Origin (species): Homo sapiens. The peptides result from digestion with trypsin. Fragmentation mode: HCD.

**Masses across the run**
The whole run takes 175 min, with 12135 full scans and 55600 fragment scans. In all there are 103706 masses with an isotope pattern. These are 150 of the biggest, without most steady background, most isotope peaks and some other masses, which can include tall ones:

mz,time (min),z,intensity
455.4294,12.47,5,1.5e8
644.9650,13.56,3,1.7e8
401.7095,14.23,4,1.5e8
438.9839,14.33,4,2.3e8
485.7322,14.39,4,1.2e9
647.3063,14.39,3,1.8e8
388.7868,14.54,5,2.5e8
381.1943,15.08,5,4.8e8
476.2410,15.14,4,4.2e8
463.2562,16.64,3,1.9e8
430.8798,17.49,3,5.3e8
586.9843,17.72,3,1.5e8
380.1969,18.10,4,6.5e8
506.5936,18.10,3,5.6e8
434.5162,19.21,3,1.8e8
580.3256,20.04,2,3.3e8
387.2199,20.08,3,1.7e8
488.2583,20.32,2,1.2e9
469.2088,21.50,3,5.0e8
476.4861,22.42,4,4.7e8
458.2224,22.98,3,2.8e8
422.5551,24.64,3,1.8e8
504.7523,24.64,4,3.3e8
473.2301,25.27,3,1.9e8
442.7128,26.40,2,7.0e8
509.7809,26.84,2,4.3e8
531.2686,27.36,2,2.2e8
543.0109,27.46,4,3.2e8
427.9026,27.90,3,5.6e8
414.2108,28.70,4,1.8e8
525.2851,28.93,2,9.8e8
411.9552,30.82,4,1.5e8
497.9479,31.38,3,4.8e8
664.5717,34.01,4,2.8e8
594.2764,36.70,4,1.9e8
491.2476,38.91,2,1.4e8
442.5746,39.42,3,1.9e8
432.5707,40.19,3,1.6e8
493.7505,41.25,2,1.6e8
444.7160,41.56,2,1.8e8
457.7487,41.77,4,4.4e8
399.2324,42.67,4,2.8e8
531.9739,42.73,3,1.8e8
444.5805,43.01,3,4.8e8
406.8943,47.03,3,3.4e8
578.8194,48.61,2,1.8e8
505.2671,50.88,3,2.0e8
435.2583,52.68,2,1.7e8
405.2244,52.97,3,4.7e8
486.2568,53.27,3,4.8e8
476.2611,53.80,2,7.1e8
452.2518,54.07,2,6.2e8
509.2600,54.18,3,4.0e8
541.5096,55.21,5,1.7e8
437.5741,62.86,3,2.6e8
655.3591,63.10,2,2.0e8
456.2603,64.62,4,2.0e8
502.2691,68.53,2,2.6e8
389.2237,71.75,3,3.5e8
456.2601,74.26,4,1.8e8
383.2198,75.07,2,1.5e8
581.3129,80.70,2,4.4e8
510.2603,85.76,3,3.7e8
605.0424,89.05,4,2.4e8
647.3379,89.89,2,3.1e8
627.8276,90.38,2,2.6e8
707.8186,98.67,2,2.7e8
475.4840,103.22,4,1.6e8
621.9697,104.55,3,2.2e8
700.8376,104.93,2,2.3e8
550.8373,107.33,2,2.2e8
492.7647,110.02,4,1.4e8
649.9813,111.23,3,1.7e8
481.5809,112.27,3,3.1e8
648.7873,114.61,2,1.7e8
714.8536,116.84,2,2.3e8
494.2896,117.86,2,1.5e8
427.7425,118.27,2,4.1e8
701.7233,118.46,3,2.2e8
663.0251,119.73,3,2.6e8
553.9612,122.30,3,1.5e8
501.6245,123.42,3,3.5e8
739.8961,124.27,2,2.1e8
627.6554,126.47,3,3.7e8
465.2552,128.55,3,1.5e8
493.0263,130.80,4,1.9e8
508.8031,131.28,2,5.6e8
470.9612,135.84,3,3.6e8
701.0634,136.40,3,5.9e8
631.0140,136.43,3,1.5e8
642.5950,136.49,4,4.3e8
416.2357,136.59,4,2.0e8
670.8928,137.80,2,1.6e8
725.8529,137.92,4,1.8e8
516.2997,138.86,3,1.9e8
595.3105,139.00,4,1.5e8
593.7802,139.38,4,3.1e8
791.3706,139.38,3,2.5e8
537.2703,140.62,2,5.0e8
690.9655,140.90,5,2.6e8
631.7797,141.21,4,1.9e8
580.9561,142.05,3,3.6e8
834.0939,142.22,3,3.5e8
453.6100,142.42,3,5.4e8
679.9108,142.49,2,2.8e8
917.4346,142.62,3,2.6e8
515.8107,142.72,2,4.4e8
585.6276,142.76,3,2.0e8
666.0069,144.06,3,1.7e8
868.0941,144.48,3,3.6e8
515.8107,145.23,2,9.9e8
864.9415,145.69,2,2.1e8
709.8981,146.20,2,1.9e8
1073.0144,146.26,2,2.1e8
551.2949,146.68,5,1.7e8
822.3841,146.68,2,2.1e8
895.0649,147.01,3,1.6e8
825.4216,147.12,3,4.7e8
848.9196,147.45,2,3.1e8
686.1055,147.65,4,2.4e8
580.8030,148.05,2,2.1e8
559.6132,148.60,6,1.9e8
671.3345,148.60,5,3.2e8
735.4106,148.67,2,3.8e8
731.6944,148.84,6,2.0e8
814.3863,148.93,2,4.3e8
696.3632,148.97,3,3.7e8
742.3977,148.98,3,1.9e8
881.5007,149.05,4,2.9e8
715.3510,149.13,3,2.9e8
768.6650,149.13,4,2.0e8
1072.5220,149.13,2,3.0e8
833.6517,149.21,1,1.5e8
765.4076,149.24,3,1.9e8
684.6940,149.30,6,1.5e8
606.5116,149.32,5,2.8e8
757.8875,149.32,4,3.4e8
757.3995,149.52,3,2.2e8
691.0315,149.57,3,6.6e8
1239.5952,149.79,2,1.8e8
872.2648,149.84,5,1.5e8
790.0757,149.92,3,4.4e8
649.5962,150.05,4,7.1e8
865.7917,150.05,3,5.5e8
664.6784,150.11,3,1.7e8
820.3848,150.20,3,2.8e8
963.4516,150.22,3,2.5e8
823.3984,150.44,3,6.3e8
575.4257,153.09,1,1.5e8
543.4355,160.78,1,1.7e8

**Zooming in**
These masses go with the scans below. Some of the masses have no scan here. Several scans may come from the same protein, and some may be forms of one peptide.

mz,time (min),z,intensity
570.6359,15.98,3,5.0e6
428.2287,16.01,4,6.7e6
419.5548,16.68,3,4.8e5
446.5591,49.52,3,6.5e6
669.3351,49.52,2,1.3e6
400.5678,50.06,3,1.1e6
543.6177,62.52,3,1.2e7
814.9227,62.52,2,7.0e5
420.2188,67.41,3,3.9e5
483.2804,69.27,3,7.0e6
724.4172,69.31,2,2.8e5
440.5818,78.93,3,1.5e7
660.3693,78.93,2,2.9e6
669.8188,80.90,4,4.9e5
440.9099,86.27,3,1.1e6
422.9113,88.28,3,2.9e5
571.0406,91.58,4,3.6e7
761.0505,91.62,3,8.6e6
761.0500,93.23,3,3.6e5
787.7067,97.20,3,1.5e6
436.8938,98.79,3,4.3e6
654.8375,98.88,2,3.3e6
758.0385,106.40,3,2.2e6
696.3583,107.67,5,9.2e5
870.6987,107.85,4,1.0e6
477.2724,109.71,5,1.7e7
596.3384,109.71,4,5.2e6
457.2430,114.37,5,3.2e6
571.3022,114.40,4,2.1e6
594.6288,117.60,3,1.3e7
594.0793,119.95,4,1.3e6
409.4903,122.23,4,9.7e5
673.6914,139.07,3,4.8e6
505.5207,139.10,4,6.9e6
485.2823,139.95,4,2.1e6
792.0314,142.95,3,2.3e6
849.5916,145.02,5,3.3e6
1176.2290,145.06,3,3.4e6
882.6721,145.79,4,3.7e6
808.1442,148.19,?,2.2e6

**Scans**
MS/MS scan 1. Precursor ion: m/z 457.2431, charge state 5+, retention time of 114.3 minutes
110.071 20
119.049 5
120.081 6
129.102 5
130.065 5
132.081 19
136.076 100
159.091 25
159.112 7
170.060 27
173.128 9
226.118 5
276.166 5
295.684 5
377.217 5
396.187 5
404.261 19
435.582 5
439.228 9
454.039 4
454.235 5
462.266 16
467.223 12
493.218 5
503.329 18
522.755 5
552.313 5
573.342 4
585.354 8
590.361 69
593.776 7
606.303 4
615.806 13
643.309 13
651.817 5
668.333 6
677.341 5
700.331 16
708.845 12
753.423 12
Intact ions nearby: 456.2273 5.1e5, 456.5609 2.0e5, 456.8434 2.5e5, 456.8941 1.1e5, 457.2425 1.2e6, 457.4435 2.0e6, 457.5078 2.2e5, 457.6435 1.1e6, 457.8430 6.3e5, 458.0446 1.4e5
Assignments:
  136.076 Y immonium
  590.361 y(5)+
  159.091 W immonium
  110.071 H immonium
  404.261 y(3)+
  503.329 y(4)+
  700.331 b(12)-NH3++
  643.309 b(11)-NH3++
  753.423 y(6)+
  708.845 b(12)++
  439.228 PQVN internal
  593.776 b(10)-NH3++
  435.582 y(11)+++
  651.817 b(11)++
  552.313 PQVNI internal
  226.118 PQ internal
  377.217 y(6)++
  295.684 y(5)++
  129.102 y(1)-H2O+
Assignment: WSVHIAM(ox)HPQVNIYSVTRK (high, 90%)
Protein: Fascin (FSCN1, Q16658)

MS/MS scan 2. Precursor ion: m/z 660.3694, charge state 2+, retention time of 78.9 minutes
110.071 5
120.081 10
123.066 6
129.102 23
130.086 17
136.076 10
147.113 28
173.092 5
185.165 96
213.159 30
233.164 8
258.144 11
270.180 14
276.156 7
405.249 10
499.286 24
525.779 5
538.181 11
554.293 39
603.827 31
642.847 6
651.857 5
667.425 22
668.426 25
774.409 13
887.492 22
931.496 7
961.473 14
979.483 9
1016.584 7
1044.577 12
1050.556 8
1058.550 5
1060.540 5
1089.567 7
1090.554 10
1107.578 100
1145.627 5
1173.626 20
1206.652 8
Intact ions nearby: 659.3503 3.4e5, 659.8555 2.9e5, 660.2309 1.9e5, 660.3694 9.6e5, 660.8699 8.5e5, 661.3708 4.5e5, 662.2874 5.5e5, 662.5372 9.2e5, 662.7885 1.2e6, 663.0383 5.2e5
Assignments:
  1107.578 y(9)+
  185.165 a(2)+
  554.293 y(9)++
  603.827 y(10)++
  213.159 b(2)+
  147.113 y(1)+
  129.102 y(1)-H2O+
  887.492 y(7)+
  1173.626 b(10)+
  130.086 y(1)-NH3+
  270.180 b(3)+
  774.409 y(6)+
  1044.577 b(9)+
  258.144 y(2)-H2O+
  136.076 Y immonium
  1090.554 y(9)-NH3+
  1050.556 y(8)+
  1206.652 y(10)+
  1089.567 y(9)-H2O+
  276.156 y(2)+
  1016.584 a(9)+
  931.496 b(8)+
  1145.627 a(10)+
  525.779 y(8)++
  651.857 prec-NH3++
Assignment: LVGYLDRNLEK (very high, 99%)
Protein: Prosaposin (PSAP, P07602)

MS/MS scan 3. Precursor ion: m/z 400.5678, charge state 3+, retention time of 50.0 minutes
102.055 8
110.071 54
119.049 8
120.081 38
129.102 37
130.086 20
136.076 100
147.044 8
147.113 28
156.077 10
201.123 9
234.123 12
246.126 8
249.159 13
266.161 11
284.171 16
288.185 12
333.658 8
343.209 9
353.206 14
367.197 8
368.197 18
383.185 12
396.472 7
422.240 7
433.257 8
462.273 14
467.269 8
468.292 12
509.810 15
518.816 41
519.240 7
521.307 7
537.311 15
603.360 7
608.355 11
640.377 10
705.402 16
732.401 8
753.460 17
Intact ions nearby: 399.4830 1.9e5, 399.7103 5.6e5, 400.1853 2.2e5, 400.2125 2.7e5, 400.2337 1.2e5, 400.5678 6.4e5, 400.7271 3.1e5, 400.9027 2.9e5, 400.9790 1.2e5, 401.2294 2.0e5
Assignments:
  136.076 Y immonium
  110.071 H immonium
  518.816 y(9)++
  129.102 y(1)-H2O+
  147.113 y(1)+
  130.086 y(1)-NH3+
  284.171 y(2)+
  509.810 y(9)-H2O++
  462.273 y(8)++
  249.159 a(2)+
  468.292 y(4)+
  266.161 y(2)-H2O+
  732.401 b(6)+
  433.257 b(3)+
  102.055 E immonium
  603.360 b(5)+
Assignment: YLRVAEALHK (very high, 99%)
Protein: Putative monooxygenase p33MONOX (KIAA1191, Q96A73)

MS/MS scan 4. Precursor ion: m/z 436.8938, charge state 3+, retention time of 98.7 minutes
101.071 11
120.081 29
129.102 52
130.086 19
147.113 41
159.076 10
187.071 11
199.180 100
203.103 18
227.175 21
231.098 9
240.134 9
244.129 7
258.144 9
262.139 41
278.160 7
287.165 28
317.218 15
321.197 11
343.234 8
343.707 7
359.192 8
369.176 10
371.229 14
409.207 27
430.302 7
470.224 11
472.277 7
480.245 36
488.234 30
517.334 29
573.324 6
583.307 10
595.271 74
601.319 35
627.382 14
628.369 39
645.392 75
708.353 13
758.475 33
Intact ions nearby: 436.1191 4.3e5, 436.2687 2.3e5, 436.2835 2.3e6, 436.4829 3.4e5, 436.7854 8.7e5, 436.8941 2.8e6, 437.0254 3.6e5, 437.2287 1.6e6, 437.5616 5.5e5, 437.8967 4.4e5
Assignments:
  199.180 IL-CO internal
  595.271 y(5)+
  129.102 y(1)-H2O+
  147.113 y(1)+
  262.139 y(2)+
  480.245 y(4)+
  601.319 b(5)+
  488.234 b(4)+
  120.081 F immonium
  409.207 y(3)+
  227.175 IL internal
  130.086 y(1)-NH3+
  203.103 a(2)+
  371.229 KEI internal
  708.353 y(6)+
  187.071 DA internal
  470.224 b(4)-H2O+
  583.307 b(5)-H2O+
  159.076 DA-CO internal
  240.134 EK-H2O internal
  231.098 b(2)+
  258.144 EK internal
  359.192 b(3)+
  244.129 y(2)-H2O+
  573.324 a(5)+
Assignment: TEKEILDAFDK (very high, 99%)
Protein: Prosaposin (PSAP, P07602)

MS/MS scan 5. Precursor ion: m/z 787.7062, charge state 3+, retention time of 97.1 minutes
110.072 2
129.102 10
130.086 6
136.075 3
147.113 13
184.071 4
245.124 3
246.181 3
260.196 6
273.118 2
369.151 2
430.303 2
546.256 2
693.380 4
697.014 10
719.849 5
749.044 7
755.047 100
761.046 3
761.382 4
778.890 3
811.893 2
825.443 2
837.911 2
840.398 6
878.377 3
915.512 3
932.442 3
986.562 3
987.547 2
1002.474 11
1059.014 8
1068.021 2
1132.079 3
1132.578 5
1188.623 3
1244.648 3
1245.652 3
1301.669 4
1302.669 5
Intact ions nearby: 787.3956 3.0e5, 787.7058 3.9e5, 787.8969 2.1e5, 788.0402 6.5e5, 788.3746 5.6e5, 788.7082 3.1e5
Assignments:
  755.047 prec-H3PO4+++
  147.113 y(1)+
  1002.474 b(19)-H3PO4++
  129.102 y(1)-H2O+
  1059.014 b(20)-H3PO4++
  130.086 y(1)-NH3+
  260.196 y(2)+
  840.398 b(15)++
  719.849 b(12)++
  693.380 y(14)-H3PO4++
  932.442 b(17)++
  878.377 b(7)+
  136.075 Y immonium
  825.443 y(9)-H3PO4+
  837.911 y(16)-H3PO4++
  811.893 b(14)++
  546.256 b(9)++
Assignment: VAFRDC(cam)EGRYLAPSGPSGT(ph)LK (low, 60%); or VAFRDC(cam)EGRYLAPSGPS(ph)GTLK (very low, 30%)
Same sequence; the site is what is uncertain.
Protein: Fascin (FSCN1, Q16658)

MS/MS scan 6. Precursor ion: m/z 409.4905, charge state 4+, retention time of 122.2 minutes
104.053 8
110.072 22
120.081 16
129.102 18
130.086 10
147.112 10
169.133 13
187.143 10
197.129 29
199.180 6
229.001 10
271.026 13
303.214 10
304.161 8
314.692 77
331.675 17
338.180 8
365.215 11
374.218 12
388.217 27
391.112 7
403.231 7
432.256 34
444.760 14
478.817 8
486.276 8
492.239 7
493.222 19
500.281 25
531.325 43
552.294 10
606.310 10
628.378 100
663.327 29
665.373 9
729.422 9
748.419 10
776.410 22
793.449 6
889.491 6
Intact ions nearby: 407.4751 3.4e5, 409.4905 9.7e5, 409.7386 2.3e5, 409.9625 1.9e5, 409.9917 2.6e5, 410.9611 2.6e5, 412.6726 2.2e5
Assignments:
  628.378 y(5)+
  314.692 y(5)++
  531.325 y(4)+
  432.256 y(3)+
  197.129 PV internal
  663.327 b(6)-NH3+
  388.217 b(7)-H2O++
  776.410 b(7)-NH3+
  110.072 H immonium
  493.222 b(4)-NH3+
  129.102 y(1)-H2O+
  331.675 b(6)-H2O++
  444.760 b(8)-H2O++
  169.133 PV-CO internal
  365.215 y(6)++
  606.310 b(5)-NH3+
  303.214 y(2)+
  147.112 y(1)+
  130.086 y(1)-NH3+
  729.422 y(6)+
  104.053 M immonium
  492.239 b(4)-H2O+
  889.491 b(8)-NH3+
Assignment: QLMHLGLLTPVERK (very high, 99%)
Protein: DENN domain-containing protein 4C (DENND4C, Q5VZ89)

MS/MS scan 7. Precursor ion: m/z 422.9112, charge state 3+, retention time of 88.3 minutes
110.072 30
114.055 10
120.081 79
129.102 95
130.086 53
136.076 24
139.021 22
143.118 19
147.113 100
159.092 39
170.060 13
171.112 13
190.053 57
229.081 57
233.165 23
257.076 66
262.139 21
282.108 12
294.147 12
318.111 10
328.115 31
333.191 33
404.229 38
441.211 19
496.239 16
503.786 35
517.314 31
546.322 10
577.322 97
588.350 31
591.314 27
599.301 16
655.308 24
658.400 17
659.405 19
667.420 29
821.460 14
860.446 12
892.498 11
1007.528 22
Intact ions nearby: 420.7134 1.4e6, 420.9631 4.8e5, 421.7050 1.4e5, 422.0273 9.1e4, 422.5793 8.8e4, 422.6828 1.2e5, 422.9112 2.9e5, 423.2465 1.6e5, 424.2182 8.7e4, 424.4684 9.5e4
Assignments:
  147.113 y(1)+
  577.322 y(9)++
  129.102 y(1)-H2O+
  120.081 F immonium
  130.086 y(1)-NH3+
  503.786 y(8)++
  591.314 y(5)-H2O+
  136.076 Y immonium
  233.165 a(2)+
  262.139 y(2)+
  658.400 b(5)+
  496.239 y(4)+
Assignment: IFQRLIYADK (very high, 98%)
Protein: Ubiquitin-protein ligase E3C (UBE3C, Q15386)

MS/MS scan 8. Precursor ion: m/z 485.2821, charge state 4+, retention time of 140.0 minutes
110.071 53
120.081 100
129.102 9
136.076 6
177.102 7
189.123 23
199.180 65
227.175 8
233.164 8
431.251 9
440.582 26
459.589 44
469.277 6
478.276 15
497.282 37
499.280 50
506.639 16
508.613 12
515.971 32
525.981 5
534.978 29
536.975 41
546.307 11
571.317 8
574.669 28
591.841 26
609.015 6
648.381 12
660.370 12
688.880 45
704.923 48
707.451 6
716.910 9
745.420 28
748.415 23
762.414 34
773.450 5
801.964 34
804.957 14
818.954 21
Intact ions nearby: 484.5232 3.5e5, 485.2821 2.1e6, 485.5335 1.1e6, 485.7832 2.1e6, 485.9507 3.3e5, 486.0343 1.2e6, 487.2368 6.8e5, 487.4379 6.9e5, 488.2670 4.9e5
Assignments:
  120.081 F immonium
  199.180 a(2)+
  110.071 H immonium
  704.923 b(12)++
  801.964 b(14)++
  515.971 b(13)+++
  534.978 b(14)+++
  189.123 y(2)+
  227.175 b(2)+
  571.317 y(15)+++
  707.451 b(6)+
  609.015 y(16)+++
  773.450 b(13)++
Assignment: LINRPIIVFRGEHGFIG (moderate, 80%)
Protein: Fascin (FSCN1, Q16658), if the peptide is right

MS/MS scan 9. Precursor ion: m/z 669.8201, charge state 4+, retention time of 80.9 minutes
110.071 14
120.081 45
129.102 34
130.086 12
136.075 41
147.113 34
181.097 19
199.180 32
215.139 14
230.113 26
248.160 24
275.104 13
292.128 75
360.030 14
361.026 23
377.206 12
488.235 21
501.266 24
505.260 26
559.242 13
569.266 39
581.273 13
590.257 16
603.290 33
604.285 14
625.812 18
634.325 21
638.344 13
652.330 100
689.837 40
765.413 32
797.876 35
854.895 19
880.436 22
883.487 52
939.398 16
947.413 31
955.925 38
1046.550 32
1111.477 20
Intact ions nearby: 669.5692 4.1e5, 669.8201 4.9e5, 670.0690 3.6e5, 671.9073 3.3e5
Assignments:
  652.330 y(5)+
  120.081 F immonium
  689.837 b(11)++
  569.266 b(9)++
  955.925 b(16)++
  797.876 b(13)++
  147.113 y(1)+
  129.102 y(1)-H2O+
  765.413 y(6)+
  947.413 b(16)-NH3++
  230.113 b(2)+
  505.260 y(4)+
  248.160 y(2)+
  880.436 y(7)+
  488.235 y(4)-NH3+
  854.895 b(14)++
  625.812 b(10)++
  590.257 y(10)-NH3++
  110.071 H immonium
  130.086 y(1)-NH3+
  377.206 y(3)+
Assignment: TQLHEERQDIQTDNSDIFQETK with an M+1 precursor (very high, 99%)
Protein: Thyroid receptor-interacting protein 11 (TRIP11, Q15643)

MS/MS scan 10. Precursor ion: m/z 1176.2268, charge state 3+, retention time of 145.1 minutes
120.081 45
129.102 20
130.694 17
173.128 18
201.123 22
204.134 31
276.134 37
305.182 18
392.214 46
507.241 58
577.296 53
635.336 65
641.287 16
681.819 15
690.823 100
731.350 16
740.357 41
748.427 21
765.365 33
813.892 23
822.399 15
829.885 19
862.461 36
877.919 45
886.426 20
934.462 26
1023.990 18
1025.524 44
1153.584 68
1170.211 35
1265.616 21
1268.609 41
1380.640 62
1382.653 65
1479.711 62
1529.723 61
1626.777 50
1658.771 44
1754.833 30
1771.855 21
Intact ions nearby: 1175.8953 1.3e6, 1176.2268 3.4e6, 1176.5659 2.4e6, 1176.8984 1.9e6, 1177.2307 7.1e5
Assignments:
  690.823 b(13)++
  1153.584 y(11)+
  1382.653 y(13)+
  635.336 y(6)+
  1380.640 b(13)+
  1479.711 b(14)+
  1529.723 y(14)+
  507.241 y(5)+
  577.296 y(11)++
  1626.777 b(15)+
  392.214 y(4)+
  877.919 b(16)++
  120.081 F immonium
  1025.524 y(9)+
  1658.771 y(15)+
  1268.609 y(12)+
  740.357 b(14)++
  276.134 FQ internal
  862.461 y(8)+
  1170.211 prec-NH3+++
  765.365 y(14)++
  204.134 y(2)+
  1754.833 b(16)+
  934.462 b(17)++
  813.892 b(15)++
  201.123 b(2)+
  748.427 y(7)+
  1771.855 y(16)+
  1265.616 b(12)+
  886.426 y(16)++
  129.102 y(1)-H2O+
  829.885 y(15)++
  1023.990 y(18)++
  173.128 a(2)+
  305.182 y(3)+
  731.350 b(14)-H2O++
  681.819 b(13)-H2O++
Assignment: VTGTLDANRSSYDVFQLEFNDGAYNIKDSTGK with an M+1 precursor (very high, 99%)
Protein: Fascin (FSCN1, Q16658)

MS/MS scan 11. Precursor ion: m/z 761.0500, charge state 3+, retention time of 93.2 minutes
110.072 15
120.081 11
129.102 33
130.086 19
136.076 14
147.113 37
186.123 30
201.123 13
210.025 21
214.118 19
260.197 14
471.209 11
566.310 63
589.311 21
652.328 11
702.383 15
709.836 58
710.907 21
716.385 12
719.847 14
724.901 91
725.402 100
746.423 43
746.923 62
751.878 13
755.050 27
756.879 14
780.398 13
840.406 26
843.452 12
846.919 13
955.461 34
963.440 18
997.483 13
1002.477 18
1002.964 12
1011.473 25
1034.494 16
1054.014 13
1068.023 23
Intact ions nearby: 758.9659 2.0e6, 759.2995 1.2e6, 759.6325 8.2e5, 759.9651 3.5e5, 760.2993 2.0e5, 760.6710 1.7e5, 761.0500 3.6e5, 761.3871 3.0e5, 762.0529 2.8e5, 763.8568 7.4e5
Assignments:
  147.113 y(1)+
  129.102 y(1)-H2O+
  755.050 prec-H2O+++
  840.406 b(15)++
  1011.473 b(19)++
  1068.023 b(20)++
  589.311 b(5)+
  130.086 y(1)-NH3+
  1002.477 b(19)-H2O++
  702.383 y(14)++
  136.076 Y immonium
  260.197 y(2)+
  719.847 b(12)++
  201.123 y(4)-NH3++
  846.919 y(16)++
  1002.964 b(19)-NH3++
  843.452 y(9)+
  120.081 F immonium
Assignment: VAFRDC(cam)EGRYLAPSGPSGTLK (high, 90%)
Protein: Fascin (FSCN1, Q16658)

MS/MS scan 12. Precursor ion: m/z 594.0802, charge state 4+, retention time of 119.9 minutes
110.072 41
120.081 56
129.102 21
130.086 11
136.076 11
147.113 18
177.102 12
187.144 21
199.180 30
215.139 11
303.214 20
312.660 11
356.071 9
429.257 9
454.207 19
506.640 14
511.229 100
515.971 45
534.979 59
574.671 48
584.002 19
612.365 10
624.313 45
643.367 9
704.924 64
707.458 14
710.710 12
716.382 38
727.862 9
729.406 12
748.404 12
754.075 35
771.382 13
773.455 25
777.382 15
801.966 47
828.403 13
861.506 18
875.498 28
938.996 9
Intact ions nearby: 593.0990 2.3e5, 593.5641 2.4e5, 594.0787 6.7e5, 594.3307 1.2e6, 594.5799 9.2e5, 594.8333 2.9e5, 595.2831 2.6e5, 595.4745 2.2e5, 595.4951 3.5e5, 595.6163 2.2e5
Assignments:
  511.229 y(4)+
  704.924 b(12)++
  534.979 b(14)+++
  120.081 F immonium
  801.966 b(14)++
  515.971 b(13)+++
  624.313 y(5)+
  110.072 H immonium
  716.382 y(18)+++
  754.075 y(19)+++
  199.180 a(2)+
  875.498 b(15)++
  773.455 b(13)++
  129.102 y(1)-H2O+
  303.214 y(2)+
  454.207 y(3)+
  584.002 b(15)+++
  147.113 y(1)+
  777.382 y(13)++
  707.458 b(6)+
  828.403 y(7)+
  771.382 y(6)+
  312.660 y(5)++
  130.086 y(1)-NH3+
  938.996 y(16)++
Assignment: LINRPIIVFRGEHGFIGC(triox)RK (high, 90%)
Protein: Fascin (FSCN1, Q16658)

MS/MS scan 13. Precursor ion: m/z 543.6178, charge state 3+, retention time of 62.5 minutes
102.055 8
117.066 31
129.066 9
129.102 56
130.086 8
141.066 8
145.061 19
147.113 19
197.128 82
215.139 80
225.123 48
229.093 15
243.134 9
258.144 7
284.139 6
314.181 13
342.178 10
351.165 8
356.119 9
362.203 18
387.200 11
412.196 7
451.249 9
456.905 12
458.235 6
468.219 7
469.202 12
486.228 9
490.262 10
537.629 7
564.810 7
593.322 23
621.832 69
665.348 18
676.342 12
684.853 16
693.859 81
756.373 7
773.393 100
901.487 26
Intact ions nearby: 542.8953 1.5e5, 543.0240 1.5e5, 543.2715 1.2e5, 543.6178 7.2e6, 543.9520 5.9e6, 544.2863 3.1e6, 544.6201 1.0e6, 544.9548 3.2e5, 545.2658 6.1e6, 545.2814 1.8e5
Assignments:
  773.393 y(6)+
  693.859 y(13)++
  215.139 a(2)+
  621.832 y(11)++
  129.102 y(1)-H2O+
  225.123 b(2)-H2O+
  117.066 GS-CO internal
  901.487 y(7)+
  593.322 y(10)++
  145.061 GS internal
  147.113 y(1)+
  362.203 y(3)+
  665.348 y(12)++
  684.853 y(13)-H2O++
  229.093 GGN internal
  676.342 y(5)+
  387.200 y(6)++
  490.262 y(4)+
  342.178 GGNI internal
  243.134 b(2)+
  451.249 y(7)++
  102.055 a(1)+
  130.086 y(1)-NH3+
  564.810 y(9)++
  258.144 y(2)-NH3+
  756.373 y(6)-NH3+
  412.196 PWQ internal
  284.139 PW internal
Assignment: ELGSGGNIKPWQSQK (very high, 99%)
Protein: Protein TANC2 (TANC2, Q9HCD6)

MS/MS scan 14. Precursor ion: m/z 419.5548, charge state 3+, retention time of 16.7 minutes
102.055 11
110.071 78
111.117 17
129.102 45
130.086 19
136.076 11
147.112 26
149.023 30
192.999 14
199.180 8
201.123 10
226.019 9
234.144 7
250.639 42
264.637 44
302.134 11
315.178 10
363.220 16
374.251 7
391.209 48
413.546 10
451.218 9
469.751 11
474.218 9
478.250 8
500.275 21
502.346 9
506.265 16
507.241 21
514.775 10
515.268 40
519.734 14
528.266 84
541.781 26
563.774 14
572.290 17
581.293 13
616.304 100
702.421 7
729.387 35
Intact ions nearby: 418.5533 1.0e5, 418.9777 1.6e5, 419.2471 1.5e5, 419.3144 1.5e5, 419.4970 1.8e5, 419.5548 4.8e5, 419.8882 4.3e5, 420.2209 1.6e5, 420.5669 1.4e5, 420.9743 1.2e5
Assignments:
  616.304 y(6)+
  528.266 b(4)+
  110.071 H immonium
  391.209 b(3)+
  264.637 b(4)++
  729.387 y(7)+
  500.275 a(4)+
  136.076 Y immonium
  302.134 y(3)+
  469.751 b(8)-NH3++
  413.546 prec-H2O+++
  315.178 SAR internal
  201.123 LS internal
Assignment: RYAHLSARPAD (moderate, 75%)
Protein: Fascin (FSCN1, Q16658), if the peptide is right

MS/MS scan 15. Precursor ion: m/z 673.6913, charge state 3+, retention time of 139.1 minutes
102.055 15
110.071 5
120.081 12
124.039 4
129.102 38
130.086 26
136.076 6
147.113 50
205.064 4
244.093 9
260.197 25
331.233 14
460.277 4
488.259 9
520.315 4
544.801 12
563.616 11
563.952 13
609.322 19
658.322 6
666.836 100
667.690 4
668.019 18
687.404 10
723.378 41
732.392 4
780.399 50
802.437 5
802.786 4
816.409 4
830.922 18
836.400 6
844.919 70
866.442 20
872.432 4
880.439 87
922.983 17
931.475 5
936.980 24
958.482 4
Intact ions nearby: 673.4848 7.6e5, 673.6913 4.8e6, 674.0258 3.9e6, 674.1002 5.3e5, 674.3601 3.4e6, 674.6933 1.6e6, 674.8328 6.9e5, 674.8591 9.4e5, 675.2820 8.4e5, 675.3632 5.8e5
Assignments:
  666.836 b(12)++
  880.439 b(16)++
  844.919 b(15)++
  147.113 y(1)+
  780.399 b(14)++
  723.378 b(13)++
  129.102 y(1)-H2O+
  130.086 y(1)-NH3+
  260.197 y(2)+
  936.980 b(17)++
  609.322 b(11)++
  668.019 prec-NH3+++
  922.983 y(17)-H2O++
  102.055 E immonium
  331.233 y(3)+
  120.081 F immonium
  544.801 b(10)++
  687.404 y(6)+
  488.259 b(9)++
  244.093 NE internal
  658.322 b(12)-NH3++
  836.400 b(15)-NH3++
  802.437 y(7)+
  931.475 y(8)+
  958.482 b(9)-NH3+
  816.409 b(7)-NH3+
  667.690 prec-H2O+++
  460.277 y(4)+
Assignment: RSSRQFAAALEDLNEAIK (very high, 99%)
Protein: Protein TANC2 (TANC2, Q9HCD6)

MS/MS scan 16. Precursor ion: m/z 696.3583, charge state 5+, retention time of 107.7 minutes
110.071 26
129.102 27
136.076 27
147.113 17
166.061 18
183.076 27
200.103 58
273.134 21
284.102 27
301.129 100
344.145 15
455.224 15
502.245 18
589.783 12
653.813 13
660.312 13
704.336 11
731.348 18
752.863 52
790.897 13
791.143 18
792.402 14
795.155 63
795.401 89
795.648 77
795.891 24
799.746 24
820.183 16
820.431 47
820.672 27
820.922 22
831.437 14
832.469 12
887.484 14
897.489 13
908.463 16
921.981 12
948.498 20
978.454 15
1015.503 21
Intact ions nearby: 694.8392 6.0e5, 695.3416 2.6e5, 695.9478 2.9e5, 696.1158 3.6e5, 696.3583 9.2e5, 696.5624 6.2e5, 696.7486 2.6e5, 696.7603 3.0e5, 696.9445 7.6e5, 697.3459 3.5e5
Assignments:
  200.103 b(2)+
  752.863 y(15)++
  183.076 b(2)-NH3+
  136.076 Y immonium
  129.102 y(1)-H2O+
  110.071 H immonium
  1015.503 y(10)+
  731.348 y(7)+
  502.245 y(15)+++
  147.113 y(1)+
  660.312 y(6)+
  897.489 b(8)+
  653.813 y(13)++
  589.783 y(11)++
  921.981 b(18)-NH3++
  704.336 y(14)++
Assignment: AQIVRSNQPSPAVHSSTVIPTGAYGQVAHSMASK with an M+1 precursor (high, 90%)
Protein: Protein TANC2 (TANC2, Q9HCD6)

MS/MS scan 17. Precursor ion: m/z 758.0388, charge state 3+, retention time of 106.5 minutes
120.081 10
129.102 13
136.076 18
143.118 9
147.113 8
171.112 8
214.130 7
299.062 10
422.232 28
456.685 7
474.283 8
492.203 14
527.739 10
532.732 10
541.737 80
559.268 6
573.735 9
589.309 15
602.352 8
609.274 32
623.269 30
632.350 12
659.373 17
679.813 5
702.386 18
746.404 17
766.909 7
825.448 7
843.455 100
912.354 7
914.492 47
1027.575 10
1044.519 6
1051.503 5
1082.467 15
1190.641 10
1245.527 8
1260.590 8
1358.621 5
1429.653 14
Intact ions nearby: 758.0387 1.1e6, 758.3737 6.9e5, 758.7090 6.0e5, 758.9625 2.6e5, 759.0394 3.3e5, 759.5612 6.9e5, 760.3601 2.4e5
Against scan 11, this peptide measures about 9.03 Da lighter. The peaks in common include that scan's b(5)+, y(1)+, y(9)+ and y(14)++.
Assignments:
  843.455 y(9)+
  541.737 b(9)++
  914.492 y(10)+
  623.269 b(10)++
  422.232 y(9)++
  136.076 Y immonium
  702.386 y(14)++
  746.404 y(8)+
  659.373 y(7)+
  589.309 b(5)+
  1082.467 b(9)+
  1429.653 b(12)+
  129.102 y(1)-H2O+
  1027.575 y(11)+
  120.081 F immonium
  1190.641 y(12)+
  532.732 b(9)-H2O++
  143.118 a(2)+
  602.352 y(6)+
  474.283 b(4)+
  1245.527 b(10)+
  171.112 b(2)+
  147.113 y(1)+
  825.448 y(9)-H2O+
  766.909 y(15)++
  214.130 GR internal
  1051.503 y(19)++
  679.813 b(11)++
  1358.621 b(11)+
Assignment: VAFRDC(triox)EGRYLAPSGPSGTLK (high, 90%)
Protein: Fascin (FSCN1, Q16658)

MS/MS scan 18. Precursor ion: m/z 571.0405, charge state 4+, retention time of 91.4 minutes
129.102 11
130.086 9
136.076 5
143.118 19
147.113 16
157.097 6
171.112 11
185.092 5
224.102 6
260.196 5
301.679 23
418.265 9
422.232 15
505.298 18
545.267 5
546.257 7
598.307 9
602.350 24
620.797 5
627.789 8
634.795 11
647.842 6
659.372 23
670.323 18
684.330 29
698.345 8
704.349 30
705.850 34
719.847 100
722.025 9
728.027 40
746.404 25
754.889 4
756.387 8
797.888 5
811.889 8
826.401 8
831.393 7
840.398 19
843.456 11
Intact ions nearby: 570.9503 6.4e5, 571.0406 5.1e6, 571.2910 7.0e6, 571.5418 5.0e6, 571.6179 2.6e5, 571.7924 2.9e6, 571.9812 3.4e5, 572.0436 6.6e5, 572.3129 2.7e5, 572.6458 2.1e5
Same neutral mass as scan 11, in a different charge state, but 2 min earlier. The peaks in common include scan 11's b(12)++, b(15)++, y(1)+, y(2)+ and y(9)+.
Assignments:
  719.847 b(12)++
  728.027 y(20)+++
  704.349 y(19)+++
  684.330 b(11)++
  746.404 y(8)+
  602.350 y(6)+
  301.679 y(6)++
  659.372 y(7)+
  143.118 a(2)+
  840.398 b(15)++
  505.298 y(5)+
  147.113 y(1)+
  422.232 y(9)++
  129.102 y(1)-H2O+
  171.112 b(2)+
  843.456 y(9)+
  130.086 y(1)-NH3+
  418.265 y(4)+
  811.889 b(14)++
  627.789 b(10)++
  831.393 b(15)-H2O++
  546.257 b(9)++
  157.097 PS-CO internal
  136.076 Y immonium
  260.196 y(2)+
  185.092 PS internal
Assignment: VAFRDC(cam)EGRYLAPSGPSGTLK (very high, 99%)
Protein: Fascin (FSCN1, Q16658)

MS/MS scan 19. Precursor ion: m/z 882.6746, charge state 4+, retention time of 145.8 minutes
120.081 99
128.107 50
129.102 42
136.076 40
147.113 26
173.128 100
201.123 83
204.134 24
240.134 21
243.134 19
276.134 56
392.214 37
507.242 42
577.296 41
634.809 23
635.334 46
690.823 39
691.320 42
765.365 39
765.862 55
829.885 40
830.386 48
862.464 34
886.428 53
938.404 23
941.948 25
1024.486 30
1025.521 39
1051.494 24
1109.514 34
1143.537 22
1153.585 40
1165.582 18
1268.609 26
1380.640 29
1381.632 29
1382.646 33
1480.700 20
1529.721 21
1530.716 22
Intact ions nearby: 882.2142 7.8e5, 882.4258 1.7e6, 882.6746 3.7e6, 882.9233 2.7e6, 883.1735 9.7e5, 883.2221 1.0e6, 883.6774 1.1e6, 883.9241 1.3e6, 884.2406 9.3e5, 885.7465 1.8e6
Assignments:
  173.128 a(2)+
  120.081 F immonium
  201.123 b(2)+
  276.134 FQ internal
  765.862 y(14)++ 13C
  886.428 y(16)++
  830.386 y(15)++ 13C
  635.334 y(6)+
  129.102 y(1)-H2O+
  507.242 y(5)+
  691.320 b(13)++ 13C
  577.296 y(11)++
  136.076 Y immonium
  1153.585 y(11)+
  829.885 y(15)++
  765.365 y(14)++
  1025.521 y(9)+
  690.823 b(13)++
  392.214 y(4)+
  862.464 y(8)+
  1382.646 y(13)+
  1381.632 b(13)+ 13C
  1380.640 b(13)+
  147.113 y(1)+
  1268.609 y(12)+
  941.948 y(17)-NH3++
  204.134 y(2)+
  634.809 y(12)++
  1530.716 y(14)+ 13C
  240.134 b(3)-H2O+
  1529.721 y(14)+
  243.134 LE internal
Assignment: VTGTLDANRSSYDVFQLEFNDGAYNIKDSTGK with an M+2 precursor (moderate, 75%); or VTGTLDANRSSYDVFQ(deam)LEFNDGAYNIKDSTGK with an M+1 precursor (very low, 10%)
A deamidated peptide is hard to tell from a heavier isotope of the unmodified one.
Protein: Fascin (FSCN1, Q16658)

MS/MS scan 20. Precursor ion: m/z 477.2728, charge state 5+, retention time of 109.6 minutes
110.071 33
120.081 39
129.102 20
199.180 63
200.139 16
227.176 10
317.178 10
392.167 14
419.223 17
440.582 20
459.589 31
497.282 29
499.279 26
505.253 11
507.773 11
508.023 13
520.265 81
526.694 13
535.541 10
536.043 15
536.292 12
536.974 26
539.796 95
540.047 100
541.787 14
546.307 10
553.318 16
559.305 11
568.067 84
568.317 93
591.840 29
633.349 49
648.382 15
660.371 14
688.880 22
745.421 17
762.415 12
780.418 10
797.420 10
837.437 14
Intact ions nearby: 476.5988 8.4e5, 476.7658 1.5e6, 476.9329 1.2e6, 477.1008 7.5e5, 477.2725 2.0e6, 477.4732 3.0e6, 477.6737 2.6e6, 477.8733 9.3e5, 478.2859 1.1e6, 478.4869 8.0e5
Compared with scan 12, this peptide measures about 9.04 Da heavier. Shifted by that mass, divided by the ion's charge: that scan's y(4)+ to 520.265, y(5)+ to 633.349, y(5)++ to 317.178, y(6)+ to 780.418, y(7)+ to 837.437.
Assignments:
  520.265 y(4)+
  199.180 a(2)+
  633.349 y(5)+
  120.081 F immonium
  110.071 H immonium
  129.102 y(1)-H2O+
  419.223 y(7)++
  837.437 y(7)+
  559.305 y(14)+++
  227.176 b(2)+
  780.418 y(6)+
  317.178 y(5)++
Assignment: LINRPIIVFRGEHGFIGC(cam)RK (high, 90%)
Protein: Fascin (FSCN1, Q16658)

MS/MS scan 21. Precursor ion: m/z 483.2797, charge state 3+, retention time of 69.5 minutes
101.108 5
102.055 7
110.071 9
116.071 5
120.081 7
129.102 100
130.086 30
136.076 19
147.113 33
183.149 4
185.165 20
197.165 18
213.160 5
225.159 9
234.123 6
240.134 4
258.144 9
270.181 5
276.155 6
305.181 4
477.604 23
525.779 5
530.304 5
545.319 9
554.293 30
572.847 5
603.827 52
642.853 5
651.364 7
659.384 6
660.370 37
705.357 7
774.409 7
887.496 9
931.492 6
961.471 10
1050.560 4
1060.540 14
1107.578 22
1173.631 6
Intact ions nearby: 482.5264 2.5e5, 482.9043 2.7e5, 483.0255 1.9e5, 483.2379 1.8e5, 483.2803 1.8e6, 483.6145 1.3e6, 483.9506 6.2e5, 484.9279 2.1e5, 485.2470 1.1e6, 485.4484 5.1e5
Against scan 2, this peptide measures about 128.09 Da heavier. The peaks in common include scan 2's y(2)+, y(6)+, y(7)+, y(8)+, y(8)++, y(9)+, y(9)++ and y(10)++.
Assignments:
  129.102 y(1)-H2O+
  603.827 y(10)++
  660.370 y(11)++
  147.113 y(1)+
  554.293 y(9)++
  130.086 y(1)-NH3+
  477.604 prec-NH3+++
  1107.578 y(9)+
  185.165 LV-CO internal
  136.076 Y immonium
  887.496 y(7)+
  225.159 b(2)-NH3+
  258.144 y(2)-H2O+
  102.055 E immonium
  774.409 y(6)+
  651.364 b(11)++
  659.384 y(5)+
  276.155 y(2)+
  101.108 a(1)+
  530.304 b(9)++
  525.779 y(8)++
  642.853 b(11)-NH3++
  213.160 LV internal
  270.181 LVG internal
  1050.560 y(8)+
Assignment: KLVGYLDRNLEK (very high, 99%)
Protein: Prosaposin (PSAP, P07602)

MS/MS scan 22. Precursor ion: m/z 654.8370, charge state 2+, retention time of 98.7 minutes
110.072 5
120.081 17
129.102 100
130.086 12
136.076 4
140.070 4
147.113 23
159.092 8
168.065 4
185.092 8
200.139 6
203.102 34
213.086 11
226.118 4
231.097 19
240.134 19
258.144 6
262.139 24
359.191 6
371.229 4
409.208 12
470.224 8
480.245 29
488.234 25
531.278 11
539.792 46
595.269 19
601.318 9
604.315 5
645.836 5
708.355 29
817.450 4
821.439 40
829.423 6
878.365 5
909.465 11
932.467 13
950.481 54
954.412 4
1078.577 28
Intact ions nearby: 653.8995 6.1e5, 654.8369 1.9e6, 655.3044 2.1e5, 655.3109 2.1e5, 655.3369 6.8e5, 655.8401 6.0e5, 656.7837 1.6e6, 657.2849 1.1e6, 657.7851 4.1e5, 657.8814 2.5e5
The same neutral mass as scan 4, in a different charge state and at about the same time. The peaks in common include that scan's b(4)+, b(5)+, y(1)+, y(2)+, y(3)+, y(4)+, y(5)+ and y(6)+.
Assignments:
  129.102 y(1)-H2O+
  950.481 y(8)+
  539.792 y(9)++
  821.439 y(7)+
  203.102 a(2)+
  480.245 y(4)+
  708.355 y(6)+
  1078.577 y(9)+
  488.234 b(4)+
  262.139 y(2)+
  147.113 y(1)+
  231.097 b(2)+
  595.269 y(5)+
  240.134 EK-H2O internal
  120.081 F immonium
  932.467 y(8)-H2O+
  409.208 y(3)+
  130.086 y(1)-NH3+
  213.086 b(2)-H2O+
  531.278 y(9)-NH3++
  601.318 b(5)+
  470.224 b(4)-H2O+
  258.144 EK internal
  359.191 b(3)+
  829.423 b(7)+
  645.836 prec-H2O++
  604.315 y(10)++
  371.229 KEI internal
Assignment: TEKEILDAFDK (very high, 99%)
Protein: Prosaposin (PSAP, P07602)

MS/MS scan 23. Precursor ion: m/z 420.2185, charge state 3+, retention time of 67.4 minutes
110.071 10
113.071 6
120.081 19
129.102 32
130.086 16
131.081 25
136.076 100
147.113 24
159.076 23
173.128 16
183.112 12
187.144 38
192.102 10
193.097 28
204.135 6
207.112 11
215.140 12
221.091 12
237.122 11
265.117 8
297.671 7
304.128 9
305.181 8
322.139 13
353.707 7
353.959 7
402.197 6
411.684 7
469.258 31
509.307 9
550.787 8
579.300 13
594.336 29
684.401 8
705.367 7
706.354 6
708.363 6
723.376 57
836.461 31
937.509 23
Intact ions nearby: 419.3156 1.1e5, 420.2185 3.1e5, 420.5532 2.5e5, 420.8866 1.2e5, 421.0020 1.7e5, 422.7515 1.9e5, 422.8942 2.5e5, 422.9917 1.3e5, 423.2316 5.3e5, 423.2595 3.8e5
Assignments:
  136.076 Y immonium
  723.376 y(6)+
  187.144 TL-CO internal
  129.102 y(1)-H2O+
  469.258 y(8)++
  836.461 y(7)+
  594.336 y(5)+
  193.097 GY-CO internal
  131.081 a(2)+
  147.113 y(1)+
  159.076 b(2)+
  937.509 y(8)+
  120.081 F immonium
  130.086 y(1)-NH3+
  579.300 y(10)++
  322.139 b(3)+
  215.140 TL internal
  221.091 GY internal
  237.122 YT-CO internal
  304.128 b(3)-H2O+
  265.117 YT internal
  550.787 y(9)++
  705.367 y(6)-H2O+
  297.671 y(5)++
  204.135 y(2)+
  706.354 y(6)-NH3+
Assignment: TGYTLEFRSGK (very high, 99%)
Protein: Fascin (FSCN1, Q16658)

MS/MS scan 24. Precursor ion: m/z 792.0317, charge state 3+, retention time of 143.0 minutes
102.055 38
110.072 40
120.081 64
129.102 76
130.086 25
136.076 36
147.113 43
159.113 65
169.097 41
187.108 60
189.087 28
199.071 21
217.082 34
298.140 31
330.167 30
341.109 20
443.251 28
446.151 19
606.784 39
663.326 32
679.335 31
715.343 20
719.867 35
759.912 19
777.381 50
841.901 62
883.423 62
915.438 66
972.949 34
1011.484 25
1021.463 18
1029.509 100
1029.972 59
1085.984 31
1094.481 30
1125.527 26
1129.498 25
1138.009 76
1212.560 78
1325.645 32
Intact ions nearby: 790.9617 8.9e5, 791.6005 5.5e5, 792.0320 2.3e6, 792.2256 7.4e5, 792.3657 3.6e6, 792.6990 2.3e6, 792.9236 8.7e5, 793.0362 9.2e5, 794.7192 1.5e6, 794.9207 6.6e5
Assignments:
  1212.560 y(11)+
  1138.009 y(20)++
  129.102 y(1)-H2O+
  915.438 y(16)++
  159.113 a(2)+
  120.081 F immonium
  883.423 y(8)+
  841.901 y(15)++
  187.108 b(2)+
  1029.972 y(18)++
  777.381 y(14)++
  147.113 y(1)+
  169.097 b(2)-H2O+
  606.784 y(11)++
  102.055 E immonium
  719.867 y(13)++
  217.082 SE internal
  972.949 y(17)++
  1325.645 y(12)+
  663.326 y(12)++
  298.140 b(3)-H2O+
  1085.984 y(19)-NH3++
  679.335 y(6)+
  189.087 SE-CO internal
  1125.527 y(10)+
  130.086 y(1)-NH3+
  1011.484 y(9)+
  1129.498 y(20)-NH3++
  199.071 SE-H2O internal
  446.151 SEND internal
  1021.463 y(18)-NH3++
Assignment: VSENDFEDLLSNQGFSSRSDK (very high, 99%)
Protein: Cyclin-G-associated kinase (GAK, O14976)

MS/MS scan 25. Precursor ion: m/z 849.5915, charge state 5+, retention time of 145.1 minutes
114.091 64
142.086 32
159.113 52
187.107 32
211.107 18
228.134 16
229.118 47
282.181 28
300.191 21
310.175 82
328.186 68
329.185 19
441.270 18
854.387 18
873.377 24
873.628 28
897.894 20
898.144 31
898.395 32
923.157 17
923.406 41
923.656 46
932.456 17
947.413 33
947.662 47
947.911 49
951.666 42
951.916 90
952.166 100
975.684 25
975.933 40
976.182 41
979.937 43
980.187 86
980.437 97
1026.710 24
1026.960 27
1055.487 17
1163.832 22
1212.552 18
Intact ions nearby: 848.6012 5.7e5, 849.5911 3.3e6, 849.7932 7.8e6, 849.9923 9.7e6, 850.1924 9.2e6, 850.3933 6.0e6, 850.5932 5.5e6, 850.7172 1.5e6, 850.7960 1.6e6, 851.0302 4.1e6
Assignments:
  310.175 b(3)-H2O+
  328.186 b(3)+
  114.091 a(1)+
  229.118 b(2)+
  142.086 b(1)+
  1163.832 y(30)+++
  300.191 a(3)+
  854.387 y(22)+++
  1212.552 y(21)++
  211.107 b(2)-H2O+
  441.270 b(4)+
  932.456 y(16)++
  1055.487 y(18)++
Assignment: (ac)-VSVINTVDTSHEDMIHDAQMDYYGTRLATC(cam)SSDRSVK (high, 90%)
Protein: Protein SEC13 homolog (SEC13, P55735)

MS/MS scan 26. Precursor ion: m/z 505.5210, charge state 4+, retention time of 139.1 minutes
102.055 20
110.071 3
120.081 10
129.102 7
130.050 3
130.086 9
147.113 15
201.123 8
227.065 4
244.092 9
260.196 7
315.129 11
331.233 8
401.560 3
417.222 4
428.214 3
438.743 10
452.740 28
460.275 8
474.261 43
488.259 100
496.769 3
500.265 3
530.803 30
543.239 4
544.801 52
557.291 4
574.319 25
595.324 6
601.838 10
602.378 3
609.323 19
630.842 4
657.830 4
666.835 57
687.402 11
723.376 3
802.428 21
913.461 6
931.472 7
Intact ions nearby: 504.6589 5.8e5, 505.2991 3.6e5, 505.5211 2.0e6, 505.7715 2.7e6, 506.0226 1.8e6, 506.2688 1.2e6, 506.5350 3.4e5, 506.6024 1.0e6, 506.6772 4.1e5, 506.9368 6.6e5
The same neutral mass as scan 15, at another charge and at about the same time. Recurring here: scan 15's b(13)++, y(1)+, y(2)+, y(3)+, y(4)+, y(6)+, y(7)+ and y(8)+.
Assignments:
  488.259 b(9)++
  666.835 b(12)++
  544.801 b(10)++
  452.740 b(8)++
  574.319 y(5)+
  802.428 y(7)+
  102.055 E immonium
  609.323 b(11)++
  147.113 y(1)+
  315.129 NEA internal
  687.402 y(6)+
  120.081 F immonium
  244.092 NE internal
  130.086 y(1)-NH3+
  460.275 y(4)+
  331.233 y(3)+
  931.472 y(8)+
  129.102 y(1)-H2O+
  260.196 y(2)+
  913.461 y(8)-H2O+
  657.830 b(12)-H2O++
  417.222 b(7)++
  557.291 y(5)-NH3+
  428.214 LNEA internal
  723.376 b(13)++
Assignment: RSSRQFAAALEDLNEAIK (very high, 99%)
Protein: Protein TANC2 (TANC2, Q9HCD6)

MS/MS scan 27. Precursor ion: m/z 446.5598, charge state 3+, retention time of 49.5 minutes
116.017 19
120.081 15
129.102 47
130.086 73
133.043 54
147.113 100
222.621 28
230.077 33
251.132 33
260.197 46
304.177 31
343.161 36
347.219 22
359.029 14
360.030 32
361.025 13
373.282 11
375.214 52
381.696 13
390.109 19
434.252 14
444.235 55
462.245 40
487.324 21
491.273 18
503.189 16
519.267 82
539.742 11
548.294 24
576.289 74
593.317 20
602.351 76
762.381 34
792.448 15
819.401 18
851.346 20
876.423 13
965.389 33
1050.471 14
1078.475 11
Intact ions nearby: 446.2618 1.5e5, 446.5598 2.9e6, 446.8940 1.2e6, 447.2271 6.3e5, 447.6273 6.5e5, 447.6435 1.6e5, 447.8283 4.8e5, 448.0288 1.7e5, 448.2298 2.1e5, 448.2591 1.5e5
Assignments:
  147.113 y(1)+
  519.267 b(5)+
  602.351 y(5)+
  576.289 b(6)+
  130.086 y(1)-NH3+
  444.235 b(4)-H2O+
  133.043 C(cam) immonium
  375.214 b(3)+
  129.102 y(1)-H2O+
  260.197 y(2)+
  462.245 b(4)+
  343.161 DNL internal
  762.381 y(6)+
  965.389 b(9)+
  251.132 b(5)-H2O++
  230.077 DN internal
  304.177 b(2)+
  222.621 b(4)-H2O++
  548.294 a(6)+
  347.219 a(3)+
  487.324 y(4)+
  851.346 b(8)+
  390.109 C(cam)DN internal
  491.273 a(5)+
  819.401 y(7)+
  503.189 C(cam)DNL internal
  120.081 F immonium
  434.252 a(4)+
  381.696 y(6)++
  876.423 y(8)+
  539.742 b(10)++
  1078.475 b(10)+
  373.282 y(3)+
Assignment: RFASGGC(cam)DNLIK (very high, 99%)
Protein: Protein SEC13 homolog (SEC13, P55735)

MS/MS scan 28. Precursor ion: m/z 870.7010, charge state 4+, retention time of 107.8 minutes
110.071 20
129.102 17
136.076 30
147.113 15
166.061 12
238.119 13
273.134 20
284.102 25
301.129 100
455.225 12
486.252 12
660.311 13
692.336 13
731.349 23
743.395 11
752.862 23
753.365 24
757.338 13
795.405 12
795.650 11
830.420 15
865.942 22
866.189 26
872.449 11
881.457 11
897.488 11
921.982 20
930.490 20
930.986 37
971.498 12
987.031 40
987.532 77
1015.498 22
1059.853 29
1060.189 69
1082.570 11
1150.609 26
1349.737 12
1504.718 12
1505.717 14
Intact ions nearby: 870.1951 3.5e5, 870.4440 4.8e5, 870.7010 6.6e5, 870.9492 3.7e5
Assignments:
  987.532 b(19)++ 13C
  987.031 b(19)++
  930.986 b(18)++ 13C
  136.076 Y immonium
  753.365 y(15)++ 13C
  752.862 y(15)++
  731.349 y(7)+
  1015.498 y(10)+
  930.490 b(18)++
  921.982 b(18)-NH3++
  110.071 H immonium
  129.102 y(1)-H2O+
  830.420 y(8)+
  147.113 y(1)+
  1505.717 y(15)+ 13C
  660.311 y(6)+
  1504.718 y(15)+
  743.395 b(14)++
  897.488 b(8)+
Assignment: AQIVRSNQPSPAVHSSTVIPTGAYGQVAHSMASK with an M+3 precursor (high, 90%)
Protein: Protein TANC2 (TANC2, Q9HCD6)

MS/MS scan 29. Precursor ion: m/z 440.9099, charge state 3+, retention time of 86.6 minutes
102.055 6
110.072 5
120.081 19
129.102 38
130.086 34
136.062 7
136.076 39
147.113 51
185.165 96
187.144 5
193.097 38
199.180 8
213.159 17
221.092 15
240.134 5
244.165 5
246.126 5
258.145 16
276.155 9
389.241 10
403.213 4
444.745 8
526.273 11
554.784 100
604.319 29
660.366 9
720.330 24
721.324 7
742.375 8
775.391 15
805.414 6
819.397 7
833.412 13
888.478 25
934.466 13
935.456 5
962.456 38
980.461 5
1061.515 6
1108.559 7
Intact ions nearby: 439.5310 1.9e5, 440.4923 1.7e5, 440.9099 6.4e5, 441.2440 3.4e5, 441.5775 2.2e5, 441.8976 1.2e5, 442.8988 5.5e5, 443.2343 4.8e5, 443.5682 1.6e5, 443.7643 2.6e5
Compared with scan 2, this peptide measures about 0.98 Da heavier. Shared peaks include that scan's b(2)+, y(1)+ and y(2)+. Moved by the same mass, divided by the ion's charge: that scan's y(6)+ to 775.391, y(7)+ to 888.478, y(8)++ to 526.273, y(9)+ to 1108.559, y(9)++ to 554.784.
Assignments:
  554.784 y(9)++
  185.165 a(2)+
  147.113 y(1)+
  136.076 Y immonium
  129.102 y(1)-H2O+
  193.097 GY-CO internal
  130.086 y(1)-NH3+
  604.319 y(10)++
  888.478 y(7)+
  213.159 b(2)+
  258.145 y(2)-H2O+
  775.391 y(6)+
  221.092 GY internal
  526.273 y(8)++
  389.241 y(3)+
  660.366 y(5)+
  276.155 y(2)+
  444.745 y(7)++
  1108.559 y(9)+
  102.055 E immonium
  403.213 y(10)+++
Assignment: LVGYLDRN(deam)LEK (very high, 99%)
Protein: Prosaposin (PSAP, P07602)

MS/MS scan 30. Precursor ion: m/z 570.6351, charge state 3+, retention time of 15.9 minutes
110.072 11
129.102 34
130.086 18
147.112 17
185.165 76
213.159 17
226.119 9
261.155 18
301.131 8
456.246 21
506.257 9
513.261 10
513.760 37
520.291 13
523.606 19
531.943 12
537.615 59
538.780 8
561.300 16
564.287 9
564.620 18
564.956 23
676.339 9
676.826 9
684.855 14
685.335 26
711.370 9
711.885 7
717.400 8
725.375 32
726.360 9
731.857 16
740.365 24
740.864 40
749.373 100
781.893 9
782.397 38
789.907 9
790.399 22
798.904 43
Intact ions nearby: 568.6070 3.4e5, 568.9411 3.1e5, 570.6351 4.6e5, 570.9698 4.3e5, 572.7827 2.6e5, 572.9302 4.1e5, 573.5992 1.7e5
Assignments:
  749.373 y(12)++
  185.165 a(2)+
  798.904 y(13)++
  740.864 y(12)-NH3++
  782.397 b(13)++
  129.102 y(1)-H2O+
  725.375 b(12)++
  740.365 y(12)-H2O++
  564.956 prec-NH3+++
  790.399 y(13)-NH3++
  261.155 y(2)+
  130.086 y(1)-NH3+
  213.159 b(2)+
  147.112 y(1)+
  684.855 y(11)++
  520.291 y(8)++
  110.072 H immonium
  676.339 y(11)-NH3++
  789.907 y(13)-H2O++
Assignment: LVEAEERRHSLENK (high, 90%)
Protein: Isoform 4 of Citron Rho-interacting kinase (CIT, O14578-4)

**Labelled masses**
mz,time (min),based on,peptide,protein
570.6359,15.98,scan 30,LVEAEERRHSLENK,CIT
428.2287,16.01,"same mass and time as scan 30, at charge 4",LVEAEERRHSLENK,CIT
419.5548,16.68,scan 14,RYAHLSARPAD (uncertain),"FSCN1, if the peptide is right"
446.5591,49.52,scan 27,RFASGGC(cam)DNLIK,SEC13
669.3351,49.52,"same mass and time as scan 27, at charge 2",RFASGGC(cam)DNLIK,SEC13
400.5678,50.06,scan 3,YLRVAEALHK,KIAA1191
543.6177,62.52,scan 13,ELGSGGNIKPWQSQK,TANC2
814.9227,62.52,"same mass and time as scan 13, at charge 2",ELGSGGNIKPWQSQK,TANC2
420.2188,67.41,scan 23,TGYTLEFRSGK,FSCN1
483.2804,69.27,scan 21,KLVGYLDRNLEK,PSAP
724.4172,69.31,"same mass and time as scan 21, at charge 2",KLVGYLDRNLEK,PSAP
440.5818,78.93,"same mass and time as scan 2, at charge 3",LVGYLDRNLEK,PSAP
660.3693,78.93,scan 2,LVGYLDRNLEK,PSAP
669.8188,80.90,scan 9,TQLHEERQDIQTDNSDIFQETK with an M+1 precursor,TRIP11
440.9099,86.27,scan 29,LVGYLDRN(deam)LEK,PSAP
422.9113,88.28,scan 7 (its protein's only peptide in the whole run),IFQRLIYADK,UBE3C (rests on one peptide)
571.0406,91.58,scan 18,VAFRDC(cam)EGRYLAPSGPSGTLK,FSCN1
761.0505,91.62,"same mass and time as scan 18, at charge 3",VAFRDC(cam)EGRYLAPSGPSGTLK,FSCN1
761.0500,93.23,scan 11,VAFRDC(cam)EGRYLAPSGPSGTLK,FSCN1
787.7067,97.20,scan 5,VAFRDC(cam)EGRYLAPSGPSGT(ph)LK (site uncertain),FSCN1
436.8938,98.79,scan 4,TEKEILDAFDK,PSAP
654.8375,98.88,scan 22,TEKEILDAFDK,PSAP
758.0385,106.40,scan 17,VAFRDC(triox)EGRYLAPSGPSGTLK,FSCN1
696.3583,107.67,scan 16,AQIVRSNQPSPAVHSSTVIPTGAYGQVAHSMASK with an M+1 precursor,TANC2
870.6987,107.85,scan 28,AQIVRSNQPSPAVHSSTVIPTGAYGQVAHSMASK with an M+3 precursor,TANC2
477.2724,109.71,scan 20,LINRPIIVFRGEHGFIGC(cam)RK,FSCN1
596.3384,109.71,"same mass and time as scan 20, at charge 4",LINRPIIVFRGEHGFIGC(cam)RK,FSCN1
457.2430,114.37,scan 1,WSVHIAM(ox)HPQVNIYSVTRK,FSCN1
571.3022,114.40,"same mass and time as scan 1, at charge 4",WSVHIAM(ox)HPQVNIYSVTRK,FSCN1
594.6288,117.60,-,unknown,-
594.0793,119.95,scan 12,LINRPIIVFRGEHGFIGC(triox)RK,FSCN1
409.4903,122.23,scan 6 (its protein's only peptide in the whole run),QLMHLGLLTPVERK,DENND4C (rests on one peptide)
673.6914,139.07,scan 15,RSSRQFAAALEDLNEAIK,TANC2
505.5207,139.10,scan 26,RSSRQFAAALEDLNEAIK,TANC2
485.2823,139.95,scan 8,LINRPIIVFRGEHGFIG (uncertain),"FSCN1, if the peptide is right"
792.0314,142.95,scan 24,VSENDFEDLLSNQGFSSRSDK,GAK
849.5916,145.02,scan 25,(ac)-VSVINTVDTSHEDMIHDAQMDYYGTRLATC(cam)SSDRSVK,SEC13
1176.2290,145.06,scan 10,VTGTLDANRSSYDVFQLEFNDGAYNIKDSTGK with an M+1 precursor,FSCN1
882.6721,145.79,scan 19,VTGTLDANRSSYDVFQLEFNDGAYNIKDSTGK with an M+2 precursor (uncertain),FSCN1
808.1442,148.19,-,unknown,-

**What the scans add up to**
- Scans 1, 5, 10, 11, 12, 17, 18, 19, 20 and 23: 5 peptides of Fascin (FSCN1, Q16658). These scans cover residues 132-150, 210-241 and 380-431 of its 493 residues. Scans 8 and 14 may belong here too.
- Scans 2, 4, 21, 22 and 29: 3 peptides of Prosaposin (PSAP, P07602). These scans cover residues 334-344 and 414-425 of its 524 residues.
- Scans 13, 15, 16, 26 and 28: 3 peptides of Protein TANC2 (TANC2, Q9HCD6). These scans cover residues 204-218, 1336-1353 and 1610-1643 of its 1990 residues.
- Scans 25 and 27: 2 peptides of Protein SEC13 homolog (SEC13, P55735). These scans cover residues 2-38 and 181-192 of its 322 residues.